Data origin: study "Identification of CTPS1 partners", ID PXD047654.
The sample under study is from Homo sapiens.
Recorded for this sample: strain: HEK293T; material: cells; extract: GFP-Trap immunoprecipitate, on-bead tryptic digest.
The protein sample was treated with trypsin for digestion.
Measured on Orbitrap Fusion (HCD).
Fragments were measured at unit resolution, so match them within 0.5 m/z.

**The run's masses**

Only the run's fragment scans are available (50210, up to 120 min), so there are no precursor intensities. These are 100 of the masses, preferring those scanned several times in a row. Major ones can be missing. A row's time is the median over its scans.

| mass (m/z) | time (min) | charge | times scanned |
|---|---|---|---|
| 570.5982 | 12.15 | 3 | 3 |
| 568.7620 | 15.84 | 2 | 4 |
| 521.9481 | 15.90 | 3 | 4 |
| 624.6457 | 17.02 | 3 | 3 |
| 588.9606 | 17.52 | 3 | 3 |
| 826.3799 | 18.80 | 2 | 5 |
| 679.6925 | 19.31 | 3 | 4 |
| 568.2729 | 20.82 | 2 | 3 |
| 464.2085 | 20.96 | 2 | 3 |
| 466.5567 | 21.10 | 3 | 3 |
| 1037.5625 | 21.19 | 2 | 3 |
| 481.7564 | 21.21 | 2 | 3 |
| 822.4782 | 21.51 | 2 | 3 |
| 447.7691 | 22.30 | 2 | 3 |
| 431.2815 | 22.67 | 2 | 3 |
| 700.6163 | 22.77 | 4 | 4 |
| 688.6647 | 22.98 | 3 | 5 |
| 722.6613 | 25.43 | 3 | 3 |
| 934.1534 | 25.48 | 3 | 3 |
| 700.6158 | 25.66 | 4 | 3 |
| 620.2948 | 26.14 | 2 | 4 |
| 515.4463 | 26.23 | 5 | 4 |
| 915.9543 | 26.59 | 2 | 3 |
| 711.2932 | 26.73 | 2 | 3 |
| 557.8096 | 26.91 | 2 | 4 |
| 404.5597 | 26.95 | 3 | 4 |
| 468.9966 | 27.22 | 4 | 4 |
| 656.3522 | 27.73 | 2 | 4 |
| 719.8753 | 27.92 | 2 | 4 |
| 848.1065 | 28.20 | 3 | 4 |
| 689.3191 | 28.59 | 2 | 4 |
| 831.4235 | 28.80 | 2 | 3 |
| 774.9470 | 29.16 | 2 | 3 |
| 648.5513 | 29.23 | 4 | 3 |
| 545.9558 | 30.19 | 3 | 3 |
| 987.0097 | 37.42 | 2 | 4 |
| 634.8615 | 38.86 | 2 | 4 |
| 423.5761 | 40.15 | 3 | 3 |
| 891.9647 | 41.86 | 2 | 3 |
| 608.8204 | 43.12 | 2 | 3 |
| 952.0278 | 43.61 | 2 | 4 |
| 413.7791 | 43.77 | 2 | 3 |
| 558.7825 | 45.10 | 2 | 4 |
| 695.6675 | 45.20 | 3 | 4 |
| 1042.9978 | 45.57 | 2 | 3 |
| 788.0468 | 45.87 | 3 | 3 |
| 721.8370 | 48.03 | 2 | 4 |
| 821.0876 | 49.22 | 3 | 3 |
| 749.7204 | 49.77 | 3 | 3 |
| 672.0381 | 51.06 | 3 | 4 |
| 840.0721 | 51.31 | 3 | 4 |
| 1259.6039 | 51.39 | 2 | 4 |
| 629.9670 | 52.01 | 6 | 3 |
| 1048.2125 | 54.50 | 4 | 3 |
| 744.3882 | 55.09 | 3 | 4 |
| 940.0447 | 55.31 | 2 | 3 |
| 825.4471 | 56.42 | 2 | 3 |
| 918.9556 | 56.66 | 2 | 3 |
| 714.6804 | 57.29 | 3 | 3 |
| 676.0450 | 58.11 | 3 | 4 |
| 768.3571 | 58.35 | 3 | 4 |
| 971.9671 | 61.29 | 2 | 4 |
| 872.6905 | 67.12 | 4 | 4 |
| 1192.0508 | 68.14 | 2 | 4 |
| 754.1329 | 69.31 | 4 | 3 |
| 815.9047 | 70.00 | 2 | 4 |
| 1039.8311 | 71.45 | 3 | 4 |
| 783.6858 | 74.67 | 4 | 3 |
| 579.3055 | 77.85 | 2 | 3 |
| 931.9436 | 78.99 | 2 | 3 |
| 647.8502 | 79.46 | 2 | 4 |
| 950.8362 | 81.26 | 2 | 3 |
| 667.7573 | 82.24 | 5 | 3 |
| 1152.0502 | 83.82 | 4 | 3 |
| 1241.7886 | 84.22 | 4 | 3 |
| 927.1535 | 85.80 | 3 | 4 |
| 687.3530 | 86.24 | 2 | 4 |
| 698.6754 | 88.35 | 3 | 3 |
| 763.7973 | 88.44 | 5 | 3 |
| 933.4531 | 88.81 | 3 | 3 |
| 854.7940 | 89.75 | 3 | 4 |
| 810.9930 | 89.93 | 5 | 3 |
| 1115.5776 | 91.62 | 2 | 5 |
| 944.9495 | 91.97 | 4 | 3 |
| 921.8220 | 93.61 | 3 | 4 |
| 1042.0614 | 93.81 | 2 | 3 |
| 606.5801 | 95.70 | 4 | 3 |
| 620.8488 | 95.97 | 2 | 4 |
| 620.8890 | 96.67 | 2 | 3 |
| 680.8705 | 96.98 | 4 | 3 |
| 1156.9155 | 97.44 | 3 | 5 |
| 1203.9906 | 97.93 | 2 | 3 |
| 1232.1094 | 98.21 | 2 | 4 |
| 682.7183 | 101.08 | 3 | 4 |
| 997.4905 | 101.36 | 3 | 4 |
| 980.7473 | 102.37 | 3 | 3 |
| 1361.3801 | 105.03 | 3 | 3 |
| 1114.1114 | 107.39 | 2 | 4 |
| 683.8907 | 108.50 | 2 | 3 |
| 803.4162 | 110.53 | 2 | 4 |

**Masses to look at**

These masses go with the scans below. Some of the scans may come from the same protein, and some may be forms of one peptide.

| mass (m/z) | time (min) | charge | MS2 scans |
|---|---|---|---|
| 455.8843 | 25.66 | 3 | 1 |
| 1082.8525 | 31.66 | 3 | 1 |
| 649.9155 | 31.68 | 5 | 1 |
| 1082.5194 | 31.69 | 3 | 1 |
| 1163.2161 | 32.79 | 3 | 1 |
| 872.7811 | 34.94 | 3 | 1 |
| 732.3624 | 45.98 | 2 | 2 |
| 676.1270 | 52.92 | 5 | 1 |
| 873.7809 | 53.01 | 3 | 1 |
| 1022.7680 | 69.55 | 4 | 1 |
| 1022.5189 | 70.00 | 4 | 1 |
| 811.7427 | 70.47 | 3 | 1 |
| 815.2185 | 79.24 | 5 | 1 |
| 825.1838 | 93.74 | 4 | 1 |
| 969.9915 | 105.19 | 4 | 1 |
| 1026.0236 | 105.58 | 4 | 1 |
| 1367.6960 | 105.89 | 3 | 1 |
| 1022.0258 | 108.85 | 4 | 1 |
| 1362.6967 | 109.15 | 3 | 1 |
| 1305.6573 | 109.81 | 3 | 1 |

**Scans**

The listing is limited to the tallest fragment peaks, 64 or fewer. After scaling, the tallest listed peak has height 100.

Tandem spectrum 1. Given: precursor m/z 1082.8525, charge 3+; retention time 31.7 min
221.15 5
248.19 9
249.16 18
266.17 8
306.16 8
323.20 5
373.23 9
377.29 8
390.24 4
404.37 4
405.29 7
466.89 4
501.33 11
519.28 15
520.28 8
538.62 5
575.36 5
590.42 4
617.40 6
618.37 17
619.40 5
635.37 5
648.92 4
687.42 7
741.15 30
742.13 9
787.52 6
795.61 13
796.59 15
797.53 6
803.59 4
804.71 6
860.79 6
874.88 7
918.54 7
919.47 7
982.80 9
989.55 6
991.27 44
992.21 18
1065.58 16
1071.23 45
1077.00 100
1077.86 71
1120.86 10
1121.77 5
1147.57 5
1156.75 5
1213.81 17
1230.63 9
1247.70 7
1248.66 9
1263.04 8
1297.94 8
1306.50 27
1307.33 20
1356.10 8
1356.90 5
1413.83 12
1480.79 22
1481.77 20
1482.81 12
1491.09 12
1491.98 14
Peptide call: QHGVNVSVNASATPFQ[Deamidated]QPSGYGSHGYNTGRK
Certainty: uncertain, 50%
Alternative assignments: QHGVNVSVNASATPFQQ[Deamidated]PSGYGSHGYNTGRK (outside chance, 35%); something unlisted (outside chance, 15%)
Identified fragments (top candidate): b2-H2O (248.19) | b2-NH3 (249.16) | b2 (266.17) | b3-NH3 (306.16) | b3 (323.20) | b4-H2O (404.37) | b4-NH3 (405.29) | y8++ (466.89) | b5-NH3 (519.28) | y5 (575.36) | b6-H2O (617.40) | b6-NH3 (618.37) | b6-NH3 iso1 (619.40) | b6 (635.37) | y12++ (648.92) | y14++ (741.15) | y7 (795.61) | b8-H2O (803.59) | b9-NH3 (918.54) | b10-NH3 (989.55) | y18++ (991.27) | y22++ (1156.75) | y23++ (1213.81) | b13-H2O (1247.70) | b13-NH3 (1248.66) | y24++ (1263.04) | y25-H2O++ (1297.94) | y26++ (1356.10) | y14 (1480.79) | y14 iso1 (1481.77)

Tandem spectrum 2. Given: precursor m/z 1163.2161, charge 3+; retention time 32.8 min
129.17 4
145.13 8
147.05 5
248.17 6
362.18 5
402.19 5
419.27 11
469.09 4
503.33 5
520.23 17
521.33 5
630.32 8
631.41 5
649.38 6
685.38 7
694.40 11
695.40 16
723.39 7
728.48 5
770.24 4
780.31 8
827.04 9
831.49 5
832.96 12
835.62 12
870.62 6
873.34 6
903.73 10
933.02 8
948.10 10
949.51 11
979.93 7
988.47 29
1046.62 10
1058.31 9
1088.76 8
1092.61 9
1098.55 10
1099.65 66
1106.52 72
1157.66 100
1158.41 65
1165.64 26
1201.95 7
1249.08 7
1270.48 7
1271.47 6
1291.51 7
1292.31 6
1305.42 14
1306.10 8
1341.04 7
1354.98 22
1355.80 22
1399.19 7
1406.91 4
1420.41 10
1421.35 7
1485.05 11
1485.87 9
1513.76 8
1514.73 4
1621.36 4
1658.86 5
Peptide call: TAPSGSEYRHPGASDRPQPTAMNSIVMETGNTK
Certainty: secure, 99%
Alternative assignments: none found
Identified fragments: y1-H2O (129.17) | a2 (145.13) | y1 (147.05) | y2 (248.17) | y3 (362.18) | y4-NH3 (402.19) | y4 (419.27) | y5-NH3 (503.33) | y5 (520.23) | y5 iso1 (521.33) | b7 (630.32) | y6 (649.38) | y7 (780.31) | b24+++ (832.96) | b16++ (835.62) | b25+++ (870.62) | b26+++ (903.73) | b18++ (948.10) | b9 (949.51) | y18++ (988.47) | y20++ (1088.76) | parent-H2O+++ (1157.66) | b11-H2O (1165.64) | y23++ (1201.95) | y24++ (1270.48) | b25++ (1305.42) | b26++ (1354.98) | b27++ (1420.41) | b28++ (1485.05) | b15 (1513.76) | b15 iso1 (1514.73)

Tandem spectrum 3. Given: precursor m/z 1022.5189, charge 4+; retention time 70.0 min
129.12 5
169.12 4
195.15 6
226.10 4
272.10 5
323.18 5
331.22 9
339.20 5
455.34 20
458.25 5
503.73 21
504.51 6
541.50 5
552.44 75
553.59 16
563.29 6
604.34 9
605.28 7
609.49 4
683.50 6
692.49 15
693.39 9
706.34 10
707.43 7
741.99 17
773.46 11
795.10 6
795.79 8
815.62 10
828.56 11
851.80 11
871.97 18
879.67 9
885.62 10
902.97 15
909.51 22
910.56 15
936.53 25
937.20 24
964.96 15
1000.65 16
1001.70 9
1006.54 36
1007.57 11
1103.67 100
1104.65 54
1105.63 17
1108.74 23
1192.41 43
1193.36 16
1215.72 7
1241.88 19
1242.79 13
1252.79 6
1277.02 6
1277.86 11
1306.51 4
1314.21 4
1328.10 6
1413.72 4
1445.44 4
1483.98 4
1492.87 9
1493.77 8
Peptide call: RQAFTPSSTM[Oxidation]MEVFLQEKSPAVATSTAAPPPPSSPLPSK
Certainty: favoured, 70%
Alternative assignments: RQAFTPSSTMM[Oxidation]EVFLQEKSPAVATSTAAPPPPSSPLPSK (outside chance, 30%)
Identified fragments (top candidate): y3 (331.22) | b3-NH3 (339.20) | y9++ (455.34) | y10++ (503.73) | y5 (541.50) | y11++ (552.44) | b5 (604.34) | b12++ (692.49) | b13++ (741.99) | b14++ (815.62) | b23+++ (851.80) | b15++ (871.97) | y19-H2O++ or b24-H2O+++ (879.67) | b24+++ (885.62) | y9 (909.51) | y9 iso1 (910.56) | y20++ (937.20) | b17++ (1000.65) | y10 (1006.54) | y10 iso1 (1007.57) | y11 (1103.67) | y11 iso1 (1104.65) | b21++ (1192.41) | b22++ (1241.88) | b23++ (1277.02) | b28-H2O++ (1483.98) | b28++ (1492.87)

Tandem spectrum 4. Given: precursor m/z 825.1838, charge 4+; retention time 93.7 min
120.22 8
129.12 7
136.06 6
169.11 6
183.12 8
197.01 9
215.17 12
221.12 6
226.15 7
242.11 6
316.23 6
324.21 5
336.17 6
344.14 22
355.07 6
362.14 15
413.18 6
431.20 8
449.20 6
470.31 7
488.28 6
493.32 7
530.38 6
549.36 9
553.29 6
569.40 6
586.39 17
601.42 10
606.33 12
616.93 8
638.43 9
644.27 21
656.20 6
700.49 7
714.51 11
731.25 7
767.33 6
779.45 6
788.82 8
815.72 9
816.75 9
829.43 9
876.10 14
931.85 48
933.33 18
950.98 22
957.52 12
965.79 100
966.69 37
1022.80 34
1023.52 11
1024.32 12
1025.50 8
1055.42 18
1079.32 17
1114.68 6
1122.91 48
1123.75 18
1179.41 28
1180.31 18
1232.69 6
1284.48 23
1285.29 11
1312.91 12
Peptide call: [Acetyl]-ATFSGPAGPILSLNPQEDVEFQKEVAQVRK
Certainty: secure, 99%
Alternative assignments: none found
Identified fragments: F immonium (120.22) | y1-H2O (129.12) | b2-H2O (197.01) | b2 (215.17) | b3-H2O (344.14) | b3 (362.14) | b4-H2O (431.20) | b4 (449.20) | b5-H2O (488.28) | y4 (530.38) | y5 (601.42) | y10++ (616.93) | y16+++ (644.27) | b7-H2O (656.20) | y6 (700.49) | b8 (731.25) | y7 (829.43) | y25+++ (931.85) | y8 (957.52) | y16++ (965.79) | y17++ (1022.80) | y18++ (1079.32) | y19++ (1122.91) | y20++ (1179.41) | y10 (1232.69) | y22++ (1284.48) | y23++ (1312.91)

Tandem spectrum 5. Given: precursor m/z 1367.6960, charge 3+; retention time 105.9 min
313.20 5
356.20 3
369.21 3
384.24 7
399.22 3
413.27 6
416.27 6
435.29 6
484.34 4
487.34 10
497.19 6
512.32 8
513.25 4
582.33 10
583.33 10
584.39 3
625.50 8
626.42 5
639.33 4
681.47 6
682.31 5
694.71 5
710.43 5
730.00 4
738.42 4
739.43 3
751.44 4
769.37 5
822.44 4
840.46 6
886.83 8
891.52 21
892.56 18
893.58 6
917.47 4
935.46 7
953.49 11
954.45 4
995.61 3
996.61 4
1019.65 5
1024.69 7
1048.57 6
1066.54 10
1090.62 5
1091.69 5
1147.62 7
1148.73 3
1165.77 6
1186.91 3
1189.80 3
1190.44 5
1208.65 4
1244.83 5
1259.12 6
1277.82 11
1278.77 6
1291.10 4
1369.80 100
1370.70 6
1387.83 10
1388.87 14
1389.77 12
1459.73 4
Peptide call: IDLAVLLGKTPSTM[Oxidation]ENDSSNLDPSQAPSLAQPLVFSNSK
Certainty: probable, 90%
Alternative assignments: none found
Identified fragments: b4 (413.27) | y4 (435.29) | a5 (484.34) | b5 (512.32) | y5 (582.33) | b6 (625.50) | y6 (681.47) | y14++ (730.00) | y8 (891.52) | y9 (1019.65) | b10 (1024.69) | y10 (1090.62) | y13-H2O (1369.80) | y13-H2O iso1 (1370.70) | y13 (1387.83)

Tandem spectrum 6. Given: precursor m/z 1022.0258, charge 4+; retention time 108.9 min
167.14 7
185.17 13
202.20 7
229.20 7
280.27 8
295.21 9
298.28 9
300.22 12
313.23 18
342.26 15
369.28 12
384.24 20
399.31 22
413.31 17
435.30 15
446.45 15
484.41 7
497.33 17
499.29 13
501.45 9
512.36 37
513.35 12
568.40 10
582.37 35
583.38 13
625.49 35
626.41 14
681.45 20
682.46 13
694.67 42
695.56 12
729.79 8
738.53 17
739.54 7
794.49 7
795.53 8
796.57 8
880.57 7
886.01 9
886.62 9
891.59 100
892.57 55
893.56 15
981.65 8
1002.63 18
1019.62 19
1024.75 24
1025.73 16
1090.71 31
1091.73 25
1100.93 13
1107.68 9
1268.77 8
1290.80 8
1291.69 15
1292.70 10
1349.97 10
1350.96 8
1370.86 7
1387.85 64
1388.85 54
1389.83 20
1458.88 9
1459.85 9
Relative to scan 5, the neutral mass is about 15.99 Da lighter. The peaks in common include scan 5's b10, y4, y5, y6, y8, y9, y10 and y13.
Peptide call: IDLAVLLGKTPSTMENDSSNLDPSQAPSLAQPLVFSNSK
Certainty: secure, 99%
Alternative assignments: none found
Identified fragments: b2 (229.20) | b6++ (313.23) | b3 (342.26) | b4 (413.31) | y4 (435.30) | y8++ (446.45) | a5 (484.41) | b5 (512.36) | b5 iso1 (513.35) | y5 (582.37) | y5 iso1 (583.38) | b6 (625.49) | b6 iso1 (626.41) | y6 (681.45) | y13++ (694.67) | b7 (738.53) | b7 iso1 (739.54) | y7 (794.49) | b8 (795.53) | y17++ (886.01) | y8 (891.59) | y8 iso1 (892.57) | y9-NH3 (1002.63) | y9 (1019.62) | b10 (1024.75) | b10 iso1 (1025.73) | y10 (1090.71) | y10 iso1 (1091.73) | y21++ or b21++ (1100.93) | y12 (1290.80) | b26++ (1349.97) | y13-NH3 (1370.86) | y13 (1387.85) | y14 (1458.88) | y14 iso1 (1459.85)

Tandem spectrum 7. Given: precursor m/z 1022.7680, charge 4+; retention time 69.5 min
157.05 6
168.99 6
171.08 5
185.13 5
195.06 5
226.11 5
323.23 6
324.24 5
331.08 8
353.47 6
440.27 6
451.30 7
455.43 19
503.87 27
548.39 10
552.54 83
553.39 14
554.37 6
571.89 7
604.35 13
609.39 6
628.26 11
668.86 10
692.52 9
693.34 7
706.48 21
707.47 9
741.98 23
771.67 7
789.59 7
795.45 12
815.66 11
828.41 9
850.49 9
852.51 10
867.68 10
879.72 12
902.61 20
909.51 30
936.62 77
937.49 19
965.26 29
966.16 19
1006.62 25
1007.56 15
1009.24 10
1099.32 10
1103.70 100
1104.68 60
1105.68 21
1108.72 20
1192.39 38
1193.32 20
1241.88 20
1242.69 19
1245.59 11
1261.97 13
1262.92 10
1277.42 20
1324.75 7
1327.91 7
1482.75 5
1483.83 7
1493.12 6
Peptide call: RQAFTPSSTMM[Oxidation]EVFLQEKSPAVATSTAAPPPPSSPLPSK selected as M+1
Certainty: favoured, 80%
Alternative assignments: RQAFTPSSTMM[Oxidation]EVFLQ[Deamidated]EKSPAVATSTAAPPPPSSPLPSK (outside chance, 5%); something unlisted (outside chance, 15%)
Identified fragments (top candidate): y3 (331.08) | y9++ (455.43) | y10++ (503.87) | y11++ (552.54) | b5 (604.35) | y6 (628.26) | b12++ (692.52) | b13++ (741.98) | y8-NH3 or b21+++ (795.45) | b14++ (815.66) | b22+++ (828.41) | y19-H2O++ or b24-H2O+++ (879.72) | y27+++ (902.61) | y9 (909.51) | y10 (1006.62) | y10 iso1 (1007.56) | b19-H2O++ (1099.32) | y11 (1103.70) | y11 iso1 (1104.68) | b21++ (1192.39) | b22++ (1241.88) | y13 (1245.59) | b23++ (1277.42) | b24++ (1327.91) | b13 (1482.75) | b28-H2O++ (1483.83) | b28++ (1493.12)

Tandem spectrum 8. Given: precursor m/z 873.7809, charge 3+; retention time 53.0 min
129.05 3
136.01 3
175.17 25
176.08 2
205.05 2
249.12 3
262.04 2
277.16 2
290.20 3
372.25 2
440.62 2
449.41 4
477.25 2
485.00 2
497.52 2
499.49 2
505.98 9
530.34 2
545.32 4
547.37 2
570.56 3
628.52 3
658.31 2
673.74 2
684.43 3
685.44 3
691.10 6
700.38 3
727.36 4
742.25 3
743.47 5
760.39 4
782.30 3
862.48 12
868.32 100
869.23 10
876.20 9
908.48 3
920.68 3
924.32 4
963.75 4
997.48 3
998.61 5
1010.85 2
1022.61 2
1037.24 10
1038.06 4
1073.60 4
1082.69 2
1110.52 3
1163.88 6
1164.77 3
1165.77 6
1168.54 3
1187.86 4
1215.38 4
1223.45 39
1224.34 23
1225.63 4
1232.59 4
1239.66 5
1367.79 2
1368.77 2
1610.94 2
Peptide call: YLNRFSSELEQIELHNSIRDR
Certainty: secure, 99%
Alternative assignments: none found
Identified fragments: y1 (175.17) | a2 (249.12) | b2 (277.16) | y2 (290.20) | y7++ (449.41) | y8++ (505.98) | b4-NH3 (530.34) | b4 (547.37) | y9++ (570.56) | b11++ (684.43) | y11++ (691.10) | y6-NH3 (743.47) | y6 (760.39) | y14++ (876.20) | y16++ (963.75) | b8 (997.48) | y17++ (1037.24) | b9 (1110.52) | b19++ (1165.77) | b20++ (1223.45) | b10 (1239.66) | b11 (1367.79) | b11 iso1 (1368.77)

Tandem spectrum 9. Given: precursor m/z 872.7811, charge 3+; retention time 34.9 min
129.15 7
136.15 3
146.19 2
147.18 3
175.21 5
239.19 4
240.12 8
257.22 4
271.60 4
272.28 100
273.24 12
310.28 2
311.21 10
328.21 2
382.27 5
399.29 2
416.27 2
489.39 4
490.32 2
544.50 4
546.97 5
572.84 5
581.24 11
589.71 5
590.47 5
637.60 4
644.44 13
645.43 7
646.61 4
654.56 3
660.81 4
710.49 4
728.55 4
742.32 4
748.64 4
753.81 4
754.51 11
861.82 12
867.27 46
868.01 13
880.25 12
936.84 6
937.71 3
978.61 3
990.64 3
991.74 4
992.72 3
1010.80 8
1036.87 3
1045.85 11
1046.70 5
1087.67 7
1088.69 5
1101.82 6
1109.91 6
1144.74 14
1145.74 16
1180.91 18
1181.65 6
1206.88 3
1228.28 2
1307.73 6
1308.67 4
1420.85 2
Peptide call: QQAAQAFIHNSLYGPGTNRTTVNK
Certainty: secure, 99%
Alternative assignments: none found
Identified fragments: Y immonium (136.15) | y1 (147.18) | b2-H2O (239.19) | b2-NH3 (240.12) | b2 (257.22) | b3-H2O (310.28) | b3-NH3 (311.21) | b3 (328.21) | b4-NH3 (382.27) | b4 (399.29) | b6-NH3 or y16-H2O+++ (581.24) | y12++ (654.56) | y14++ (754.51) | parent-H2O+++ (867.27) | y16++ (880.25) | y17++ (936.84) | b9-NH3 (978.61) | y9 (990.64) | y19++ (1045.85) | y10 (1087.67) | y10 iso1 (1088.69) | y11 (1144.74) | y22++ (1180.91) | y12 (1307.73) | y12 iso1 (1308.67) | y13 (1420.85)

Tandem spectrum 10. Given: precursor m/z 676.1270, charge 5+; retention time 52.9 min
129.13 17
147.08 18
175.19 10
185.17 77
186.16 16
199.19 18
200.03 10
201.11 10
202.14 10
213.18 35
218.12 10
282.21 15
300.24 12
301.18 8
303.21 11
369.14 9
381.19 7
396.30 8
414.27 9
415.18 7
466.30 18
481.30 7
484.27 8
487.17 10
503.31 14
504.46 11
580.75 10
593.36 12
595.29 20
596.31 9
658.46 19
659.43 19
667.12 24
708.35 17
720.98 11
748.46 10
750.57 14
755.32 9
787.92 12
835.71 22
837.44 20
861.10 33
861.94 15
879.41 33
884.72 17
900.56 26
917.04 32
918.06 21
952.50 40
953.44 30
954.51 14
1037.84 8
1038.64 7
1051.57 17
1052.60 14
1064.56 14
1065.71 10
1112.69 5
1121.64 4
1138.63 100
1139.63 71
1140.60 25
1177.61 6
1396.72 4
Peptide call: QTAISQPASGNTFSHHSMVSMLGKGFGDVGEAK
Certainty: probable, 90%
Alternative assignments: none found
Identified fragments: y1-H2O (129.13) | y1 (147.08) | a2 (202.14) | b2-NH3 (213.18) | y2 (218.12) | b4-H2O (396.30) | b4 (414.27) | b5-NH3 (484.27) | y5 (503.31) | b7-H2O (708.35) | y25+++ (861.10) | y9 (879.41) | y26+++ or b9 (884.72) | y27+++ (917.04) | y20++ (1037.84) | y11 (1064.56) | y11 iso1 (1065.71) | b12-H2O (1138.63) | b12-H2O iso1 (1139.63) | y12 (1177.61)

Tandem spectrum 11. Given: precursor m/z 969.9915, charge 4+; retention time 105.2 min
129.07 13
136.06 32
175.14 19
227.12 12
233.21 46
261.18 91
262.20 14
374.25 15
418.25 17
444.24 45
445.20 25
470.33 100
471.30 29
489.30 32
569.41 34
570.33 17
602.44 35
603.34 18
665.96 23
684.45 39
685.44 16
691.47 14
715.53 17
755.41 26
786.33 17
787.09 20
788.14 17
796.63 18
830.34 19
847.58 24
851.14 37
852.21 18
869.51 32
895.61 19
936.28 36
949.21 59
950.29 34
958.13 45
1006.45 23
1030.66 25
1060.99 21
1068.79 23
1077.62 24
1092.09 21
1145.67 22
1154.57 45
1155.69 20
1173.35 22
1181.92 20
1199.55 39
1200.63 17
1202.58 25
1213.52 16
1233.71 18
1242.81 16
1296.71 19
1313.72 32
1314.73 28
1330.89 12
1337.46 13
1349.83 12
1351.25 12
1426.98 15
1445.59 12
Peptide call: FLIPDYNDEIRQAQLQELTYLNGGSENADVPVVR
Certainty: probable, 90%
Alternative assignments: none found
Identified fragments: Y immonium (136.06) | y1 (175.14) | a2 (233.21) | b2 (261.18) | b3 (374.25) | y4 (470.33) | y5 (569.41) | y6 (684.45) | y6 iso1 (685.44) | y7 (755.41) | y8 (869.51) | y18-H2O++ (958.13) | y12 (1199.55) | y12 iso1 (1200.63) | b10-H2O (1202.58) | y13-NH3 (1296.71) | y13 (1313.72) | y13 iso1 (1314.73) | b22-H2O++ (1330.89)

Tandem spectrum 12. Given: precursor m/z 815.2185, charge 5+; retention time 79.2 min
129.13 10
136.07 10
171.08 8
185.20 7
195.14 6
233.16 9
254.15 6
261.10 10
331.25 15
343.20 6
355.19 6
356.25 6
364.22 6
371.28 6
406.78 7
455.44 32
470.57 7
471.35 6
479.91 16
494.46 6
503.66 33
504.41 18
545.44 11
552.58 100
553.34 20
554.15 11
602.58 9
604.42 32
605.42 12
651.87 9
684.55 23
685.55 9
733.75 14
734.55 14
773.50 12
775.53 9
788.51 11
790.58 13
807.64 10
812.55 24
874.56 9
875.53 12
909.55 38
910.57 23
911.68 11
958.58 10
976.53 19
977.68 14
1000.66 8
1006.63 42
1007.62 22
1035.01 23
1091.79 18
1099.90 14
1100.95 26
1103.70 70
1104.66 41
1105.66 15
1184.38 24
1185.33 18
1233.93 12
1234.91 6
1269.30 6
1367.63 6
Peptide call: RQAFTPSSTMMEVFLQEKSPAVATSTAAPPPPSSPLPSK selected as M+1
Certainty: secure, 99%
Alternative assignments: none found
Identified fragments: y1-H2O or a1 (129.13) | y3 (331.25) | y8++ (406.78) | y9++ (455.44) | y10++ (503.66) | y11++ (552.58) | b5 (604.42) | b5 iso1 (605.42) | b12++ (684.55) | b7 (788.51) | b14++ (807.64) | y8 (812.55) | b8 (875.53) | y9 (909.55) | y9 iso1 (910.57) | b9-H2O (958.58) | b9 (976.53) | b9 iso1 (977.68) | y10 (1006.63) | y10 iso1 (1007.62) | y11 (1103.70) | y11 iso1 (1104.66) | b21++ (1184.38) | b22++ (1233.93) | b23++ (1269.30) | b12 (1367.63)

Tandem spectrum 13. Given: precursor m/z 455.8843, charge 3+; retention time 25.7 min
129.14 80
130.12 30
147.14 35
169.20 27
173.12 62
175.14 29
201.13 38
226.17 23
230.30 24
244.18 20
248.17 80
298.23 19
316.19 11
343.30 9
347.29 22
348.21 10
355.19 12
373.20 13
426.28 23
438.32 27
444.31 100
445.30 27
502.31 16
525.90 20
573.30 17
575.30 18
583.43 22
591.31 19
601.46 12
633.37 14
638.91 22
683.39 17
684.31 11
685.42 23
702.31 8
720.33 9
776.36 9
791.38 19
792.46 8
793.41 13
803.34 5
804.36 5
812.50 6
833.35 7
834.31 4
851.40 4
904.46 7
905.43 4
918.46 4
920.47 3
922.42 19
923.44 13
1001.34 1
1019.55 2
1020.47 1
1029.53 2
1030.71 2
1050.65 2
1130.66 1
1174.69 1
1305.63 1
Peptide call: AEDKEW[Dioxidation]MPVTK
Certainty: probable, 90%
Alternative assignments: none found
Identified fragments: y1-H2O (129.14) | y1 (147.14) | a2 (173.12) | b2 (201.13) | y2 (248.17) | b3-H2O (298.23) | b3 (316.19) | y3 (347.29) | b4-H2O or y4-H2O (426.28) | y4 (444.31) | y4 iso1 (445.30) | y8++ (525.90) | b5 (573.30) | y5 (575.30) | y9++ (583.43) | b10-H2O++ (601.46) | y10-H2O++ (638.91) | y6-NH3 (776.36) | b6 (791.38) | b6 iso1 (792.46) | y6 (793.41) | y7 or b7 (922.42) | b8 (1019.55) | b8 iso1 (1020.47) | y8 (1050.65)

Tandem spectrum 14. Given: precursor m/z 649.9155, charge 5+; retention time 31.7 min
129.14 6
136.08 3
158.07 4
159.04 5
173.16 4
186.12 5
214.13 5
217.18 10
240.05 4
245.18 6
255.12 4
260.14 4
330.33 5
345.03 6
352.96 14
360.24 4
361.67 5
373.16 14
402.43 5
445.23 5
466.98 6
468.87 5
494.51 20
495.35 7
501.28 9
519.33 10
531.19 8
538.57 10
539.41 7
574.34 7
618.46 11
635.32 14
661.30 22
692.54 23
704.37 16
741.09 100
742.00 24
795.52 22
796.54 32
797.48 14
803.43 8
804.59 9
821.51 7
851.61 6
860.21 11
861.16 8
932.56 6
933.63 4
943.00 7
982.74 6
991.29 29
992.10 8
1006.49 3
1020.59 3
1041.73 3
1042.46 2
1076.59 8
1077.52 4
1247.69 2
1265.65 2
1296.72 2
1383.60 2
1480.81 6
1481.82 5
Peptide call: QHGVNVSVNASATPFQQPSGYGSHGYNTGRK
Certainty: probable, 90%
Alternative assignments: none found
Identified fragments: y1-H2O (129.14) | Y immonium (136.08) | b7-H2O++ (352.96) | y3 (360.24) | b7++ (361.67) | y8++ (466.98) | b5-NH3 (519.33) | y15-H2O+++ (531.19) | b6-NH3 (618.46) | b6 (635.32) | y18+++ (661.30) | y13++ (692.54) | b7-H2O (704.37) | y14++ (741.09) | y7 (795.52) | b8-H2O or y23-H2O+++ (803.43) | b8-NH3 or y15++ (804.59) | b8 (821.51) | y16-H2O++ (860.21) | y8 (932.56) | y8 iso1 (933.63) | y18++ (991.29) | b10 (1006.49) | y19++ (1041.73) | y10 (1076.59) | y10 iso1 (1077.52) | b13-H2O (1247.69) | b13 (1265.65) | y12 (1296.72) | y13 (1383.60) | y14 (1480.81) | y14 iso1 (1481.82)

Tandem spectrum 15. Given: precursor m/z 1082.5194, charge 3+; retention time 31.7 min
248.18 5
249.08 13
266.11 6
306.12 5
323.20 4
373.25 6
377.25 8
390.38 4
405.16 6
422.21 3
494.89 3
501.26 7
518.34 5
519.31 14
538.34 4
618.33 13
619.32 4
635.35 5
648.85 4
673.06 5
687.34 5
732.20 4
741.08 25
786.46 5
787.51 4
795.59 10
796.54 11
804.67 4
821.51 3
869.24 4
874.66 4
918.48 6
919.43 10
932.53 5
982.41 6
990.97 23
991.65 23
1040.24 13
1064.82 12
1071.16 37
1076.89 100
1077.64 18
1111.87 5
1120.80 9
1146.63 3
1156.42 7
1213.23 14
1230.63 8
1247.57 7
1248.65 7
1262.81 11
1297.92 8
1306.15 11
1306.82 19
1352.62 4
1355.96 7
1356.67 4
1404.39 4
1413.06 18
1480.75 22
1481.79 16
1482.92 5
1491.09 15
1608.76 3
The same neutral mass as scan 14, in a different charge state and at about the same time. The peaks in common include that scan's b6, b8, y7, y8, y14, y14++ and y18++.
Peptide call: QHGVNVSVNASATPFQQPSGYGSHGYNTGRK
Certainty: secure, 99%
Alternative assignments: none found
Identified fragments: b2-H2O (248.18) | b2 (266.11) | b3 (323.20) | b4 (422.21) | b5-H2O (518.34) | b5-NH3 (519.31) | b6-NH3 (618.33) | b6-NH3 iso1 (619.32) | b6 (635.35) | y14++ (741.08) | y7 (795.59) | b8 (821.51) | y16++ (869.24) | b17-H2O++ (874.66) | b9-NH3 (918.48) | y8 (932.53) | y18++ (990.97) | y30+++ (1040.24) | y21++ (1120.80) | b12-H2O (1146.63) | y22++ (1156.42) | y23++ (1213.23) | b13-NH3 (1248.65) | y24++ (1262.81) | y25++ (1306.15) | y26++ (1355.96) | y27++ (1413.06) | y14 (1480.75) | y14 iso1 (1481.79) | y29++ (1491.09) | y15 (1608.76)

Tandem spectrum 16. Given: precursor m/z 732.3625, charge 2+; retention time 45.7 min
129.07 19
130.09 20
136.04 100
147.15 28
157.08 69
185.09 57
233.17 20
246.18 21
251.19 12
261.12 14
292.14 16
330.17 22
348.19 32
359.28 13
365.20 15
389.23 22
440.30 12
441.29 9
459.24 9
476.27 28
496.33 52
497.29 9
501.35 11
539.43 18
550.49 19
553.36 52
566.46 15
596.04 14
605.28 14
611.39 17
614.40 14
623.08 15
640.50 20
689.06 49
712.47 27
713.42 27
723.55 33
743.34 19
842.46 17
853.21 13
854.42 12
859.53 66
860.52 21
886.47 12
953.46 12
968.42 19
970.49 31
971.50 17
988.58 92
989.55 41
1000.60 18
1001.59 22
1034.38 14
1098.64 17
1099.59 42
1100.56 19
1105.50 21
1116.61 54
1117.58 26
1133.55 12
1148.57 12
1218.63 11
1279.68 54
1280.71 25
Peptide call: SPYQEFTDHLVK
Certainty: secure, 99%
Alternative assignments: none found
Identified fragments: y1-H2O (129.07) | y1-NH3 (130.09) | Y immonium (136.04) | y1 (147.15) | a2 (157.08) | b2 (185.09) | y2 (246.18) | b3-H2O (330.17) | b3 (348.19) | y3 (359.28) | b4-NH3 (459.24) | b4 (476.27) | y4 (496.33) | y4 iso1 (497.29) | b9++ (553.36) | b5 (605.28) | y5 (611.39) | y10++ (640.50) | y11++ (689.06) | y6 (712.47) | parent-H2O++ (723.55) | y7-NH3 (842.46) | y7 (859.53) | y7 iso1 (860.52) | b8 (968.42) | y8 (988.58) | y8 iso1 (989.55) | y9-H2O (1098.64) | y9-NH3 (1099.59) | y9-NH3 iso1 (1100.56) | b9 (1105.50) | y9 (1116.61) | y9 iso1 (1117.58) | b10 (1218.63) | y10 (1279.68) | y10 iso1 (1280.71)

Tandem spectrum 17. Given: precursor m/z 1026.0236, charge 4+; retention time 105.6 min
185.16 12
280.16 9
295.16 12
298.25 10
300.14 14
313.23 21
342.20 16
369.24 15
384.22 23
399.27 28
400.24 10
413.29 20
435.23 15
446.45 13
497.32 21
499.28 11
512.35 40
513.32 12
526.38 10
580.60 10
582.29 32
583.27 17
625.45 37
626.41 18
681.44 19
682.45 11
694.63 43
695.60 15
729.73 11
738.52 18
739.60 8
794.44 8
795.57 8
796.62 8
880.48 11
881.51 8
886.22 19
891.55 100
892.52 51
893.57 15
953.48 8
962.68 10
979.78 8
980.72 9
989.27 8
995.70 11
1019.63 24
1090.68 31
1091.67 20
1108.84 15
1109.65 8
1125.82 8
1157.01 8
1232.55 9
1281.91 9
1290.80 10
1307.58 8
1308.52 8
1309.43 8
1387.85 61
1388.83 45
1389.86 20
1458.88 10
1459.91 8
Same neutral mass as scan 5, in a different charge state and at about the same time. Shared peaks include scan 5's b6, y4, y5, y6, y8, y9, y10 and y13.
Peptide call: IDLAVLLGKTPSTM[Oxidation]ENDSSNLDPSQAPSLAQPLVFSNSK
Certainty: secure, 99%
Alternative assignments: none found
Identified fragments: b3 (342.20) | b4 (413.29) | y4 (435.23) | y8++ (446.45) | b5 (512.35) | b5 iso1 (513.32) | y5 (582.29) | y5 iso1 (583.27) | b6 (625.45) | b6 iso1 (626.41) | y6 (681.44) | y13++ (694.63) | b7 (738.52) | b7 iso1 (739.60) | y7 (794.44) | b8 (795.57) | y17++ (886.22) | y8 (891.55) | y8 iso1 (892.52) | y9 (1019.63) | y10 (1090.68) | y10 iso1 (1091.67) | b21++ (1108.84) | b22-H2O++ (1157.01) | y12 (1290.80) | y13 (1387.85) | y13 iso1 (1388.83) | y14 (1458.88) | y14 iso1 (1459.91)

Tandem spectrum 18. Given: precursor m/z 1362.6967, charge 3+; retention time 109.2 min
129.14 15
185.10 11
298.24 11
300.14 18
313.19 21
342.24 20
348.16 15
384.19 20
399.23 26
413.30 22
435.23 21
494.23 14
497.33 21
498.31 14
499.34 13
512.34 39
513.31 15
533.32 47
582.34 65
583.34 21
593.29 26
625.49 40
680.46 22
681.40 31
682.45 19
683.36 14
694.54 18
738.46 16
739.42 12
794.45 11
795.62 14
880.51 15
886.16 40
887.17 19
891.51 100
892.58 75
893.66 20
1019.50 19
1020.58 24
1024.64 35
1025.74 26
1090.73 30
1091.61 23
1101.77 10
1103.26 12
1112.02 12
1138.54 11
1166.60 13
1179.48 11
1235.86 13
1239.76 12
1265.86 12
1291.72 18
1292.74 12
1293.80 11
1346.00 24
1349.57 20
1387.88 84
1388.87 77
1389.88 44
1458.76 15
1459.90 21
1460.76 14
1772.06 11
Peptide call: IDLAVLLGKTPSTMENDSSNLDPSQAPSLAQPLVFSNSK selected as M+1
Certainty: probable, 85%
Alternative assignments: something unlisted (outside chance, 15%)
Identified fragments: y1-H2O (129.14) | b3 (342.24) | y3 (348.16) | b4 (413.30) | y4 (435.23) | b5 (512.34) | b5 iso1 (513.31) | y5 (582.34) | y5 iso1 (583.34) | b6 (625.49) | y6 (681.40) | y13++ (694.54) | b7 (738.46) | y7 (794.45) | b8 (795.62) | y17++ (886.16) | y8 (891.51) | y9 (1019.50) | b10 (1024.64) | b10 iso1 (1025.74) | y10 (1090.73) | y10 iso1 (1091.61) | b13-H2O (1291.72) | b26++ (1349.57) | y13 (1387.88) | y14 (1458.76)

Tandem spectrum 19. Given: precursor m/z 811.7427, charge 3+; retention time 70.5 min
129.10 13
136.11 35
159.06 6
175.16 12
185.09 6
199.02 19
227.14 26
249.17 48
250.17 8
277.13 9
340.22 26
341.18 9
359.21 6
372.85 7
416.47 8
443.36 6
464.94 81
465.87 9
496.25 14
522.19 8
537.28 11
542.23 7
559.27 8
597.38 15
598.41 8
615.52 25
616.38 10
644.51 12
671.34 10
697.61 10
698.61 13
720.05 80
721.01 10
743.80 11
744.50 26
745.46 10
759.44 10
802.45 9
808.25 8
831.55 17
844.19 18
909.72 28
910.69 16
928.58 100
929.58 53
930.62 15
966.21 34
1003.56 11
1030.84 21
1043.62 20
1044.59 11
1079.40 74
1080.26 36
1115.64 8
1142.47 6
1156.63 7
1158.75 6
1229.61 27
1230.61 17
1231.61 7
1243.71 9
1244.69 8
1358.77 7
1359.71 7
Peptide call: YLPELMAEKDSLDPSFTHALR
Certainty: secure, 99%
Alternative assignments: none found
Identified fragments: Y immonium (136.11) | y1 (175.16) | a2 (249.17) | b2 (277.13) | y3 (359.21) | y6++ (372.85) | y7++ (416.47) | y8++ (464.94) | y9++ (522.19) | y5 (597.38) | y17+++ (644.51) | y19+++ (720.05) | y6 (744.50) | y6 iso1 (745.46) | y7 (831.55) | y15++ (844.19) | y16++ (909.72) | y8 (928.58) | y8 iso1 (929.58) | y17++ (966.21) | y18++ (1030.84) | y9 (1043.62) | y9 iso1 (1044.59) | y19++ (1079.40) | y10 (1156.63) | y11 (1243.71) | y11 iso1 (1244.69) | y12 (1358.77) | y12 iso1 (1359.71)

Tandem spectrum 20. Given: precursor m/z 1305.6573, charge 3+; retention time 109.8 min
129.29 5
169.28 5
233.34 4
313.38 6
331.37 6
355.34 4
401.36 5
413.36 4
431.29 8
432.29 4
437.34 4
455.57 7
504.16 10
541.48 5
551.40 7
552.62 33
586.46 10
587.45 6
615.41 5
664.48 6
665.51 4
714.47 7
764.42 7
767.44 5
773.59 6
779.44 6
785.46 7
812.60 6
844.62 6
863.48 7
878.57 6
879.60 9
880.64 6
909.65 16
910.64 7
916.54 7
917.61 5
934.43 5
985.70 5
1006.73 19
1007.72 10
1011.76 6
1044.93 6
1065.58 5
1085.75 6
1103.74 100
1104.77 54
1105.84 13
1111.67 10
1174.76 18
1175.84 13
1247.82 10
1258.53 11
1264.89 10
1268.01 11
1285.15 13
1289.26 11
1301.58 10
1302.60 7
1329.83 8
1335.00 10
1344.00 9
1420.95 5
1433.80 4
Peptide call: QAFTPSSTMMEVFLQEKSPAVATSTAAPPPPSSPLPSK
Certainty: probable, 90%
Alternative assignments: none found
Identified fragments: y1-H2O (129.29) | y3-H2O (313.38) | y3 (331.37) | b4-NH3 (431.29) | y9++ (455.57) | y10++ (504.16) | y5 (541.48) | y11++ (552.62) | b6-NH3 (615.41) | y8 (812.60) | y19-H2O++ (879.60) | y9 (909.65) | y9 iso1 (910.64) | b9-NH3 (934.43) | y10 (1006.73) | y10 iso1 (1007.72) | y22++ (1044.93) | b10-NH3 (1065.58) | y11-H2O (1085.75) | y11 (1103.74) | y11 iso1 (1104.77) | y12 (1174.76) | y12 iso1 (1175.84) | b24++ (1285.15) | y14-NH3 (1329.83) | y27-H2O++ (1344.00) | y15 (1433.80)

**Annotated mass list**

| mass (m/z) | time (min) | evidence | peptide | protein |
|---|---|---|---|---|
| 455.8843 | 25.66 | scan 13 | AEDKEW[Dioxidation]MPVTK | RPS2 |
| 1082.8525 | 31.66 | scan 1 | QHGVNVSVNASATPFQ[Deamidated]QPSGYGSHGYNTGRK (site uncertain) | a variant or close relative of UBAP2L |
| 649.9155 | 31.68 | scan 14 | QHGVNVSVNASATPFQQPSGYGSHGYNTGRK | a variant or close relative of UBAP2L |
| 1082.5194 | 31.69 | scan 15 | QHGVNVSVNASATPFQQPSGYGSHGYNTGRK | a variant or close relative of UBAP2L |
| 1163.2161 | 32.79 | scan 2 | TAPSGSEYRHPGASDRPQPTAMNSIVMETGNTK | PLRG1 |
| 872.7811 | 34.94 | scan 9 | QQAAQAFIHNSLYGPGTNRTTVNK | NOL7 |
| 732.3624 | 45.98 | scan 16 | SPYQEFTDHLVK | RPS2 |
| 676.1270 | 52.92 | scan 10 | QTAISQPASGNTFSHHSMVSMLGKGFGDVGEAK | UBAP2L |
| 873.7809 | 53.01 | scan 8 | YLNRFSSELEQIELHNSIRDR | TMA16 |
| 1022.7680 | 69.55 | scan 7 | RQAFTPSSTMM[Oxidation]EVFLQEKSPAVATSTAAPPPPSSPLPSK selected as M+1 (modification uncertain) | UBAP2L |
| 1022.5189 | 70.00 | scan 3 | RQAFTPSSTM[Oxidation]MEVFLQEKSPAVATSTAAPPPPSSPLPSK (site uncertain) | UBAP2L |
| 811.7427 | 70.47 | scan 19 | YLPELMAEKDSLDPSFTHALR | KHDRBS3 |
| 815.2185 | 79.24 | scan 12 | RQAFTPSSTMMEVFLQEKSPAVATSTAAPPPPSSPLPSK selected as M+1 | UBAP2L |
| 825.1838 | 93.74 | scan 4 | [Acetyl]-ATFSGPAGPILSLNPQEDVEFQKEVAQVRK | NIFK |
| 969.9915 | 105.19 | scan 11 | FLIPDYNDEIRQAQLQELTYLNGGSENADVPVVR | KHDRBS3 |
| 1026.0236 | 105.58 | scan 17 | IDLAVLLGKTPSTM[Oxidation]ENDSSNLDPSQAPSLAQPLVFSNSK | UBAP2L |
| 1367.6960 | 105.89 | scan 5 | IDLAVLLGKTPSTM[Oxidation]ENDSSNLDPSQAPSLAQPLVFSNSK | UBAP2L |
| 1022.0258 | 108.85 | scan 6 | IDLAVLLGKTPSTMENDSSNLDPSQAPSLAQPLVFSNSK | UBAP2L |
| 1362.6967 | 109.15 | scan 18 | IDLAVLLGKTPSTMENDSSNLDPSQAPSLAQPLVFSNSK selected as M+1 | UBAP2L |
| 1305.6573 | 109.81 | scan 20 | QAFTPSSTMMEVFLQEKSPAVATSTAAPPPPSSPLPSK | UBAP2L |

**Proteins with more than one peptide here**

- Scans 1, 3, 5, 6, 7, 10, 12, 14, 15, 17, 18 and 20: 5 peptides of Ubiquitin-associated protein 2-like (UBAP2L, Q14157) or of its close relatives.
- Scans 11 and 19: 2 peptides of KH domain-containing, RNA-binding, signal transduction-associated protein 3 (KHDRBS3, O75525). These scans cover residues 5-25 and 154-187 of its 346 residues.
- Scans 13 and 16: 2 peptides of Small ribosomal subunit protein uS5 (RPS2, P15880). These scans cover residues 55-65 and 264-275 of its 293 residues.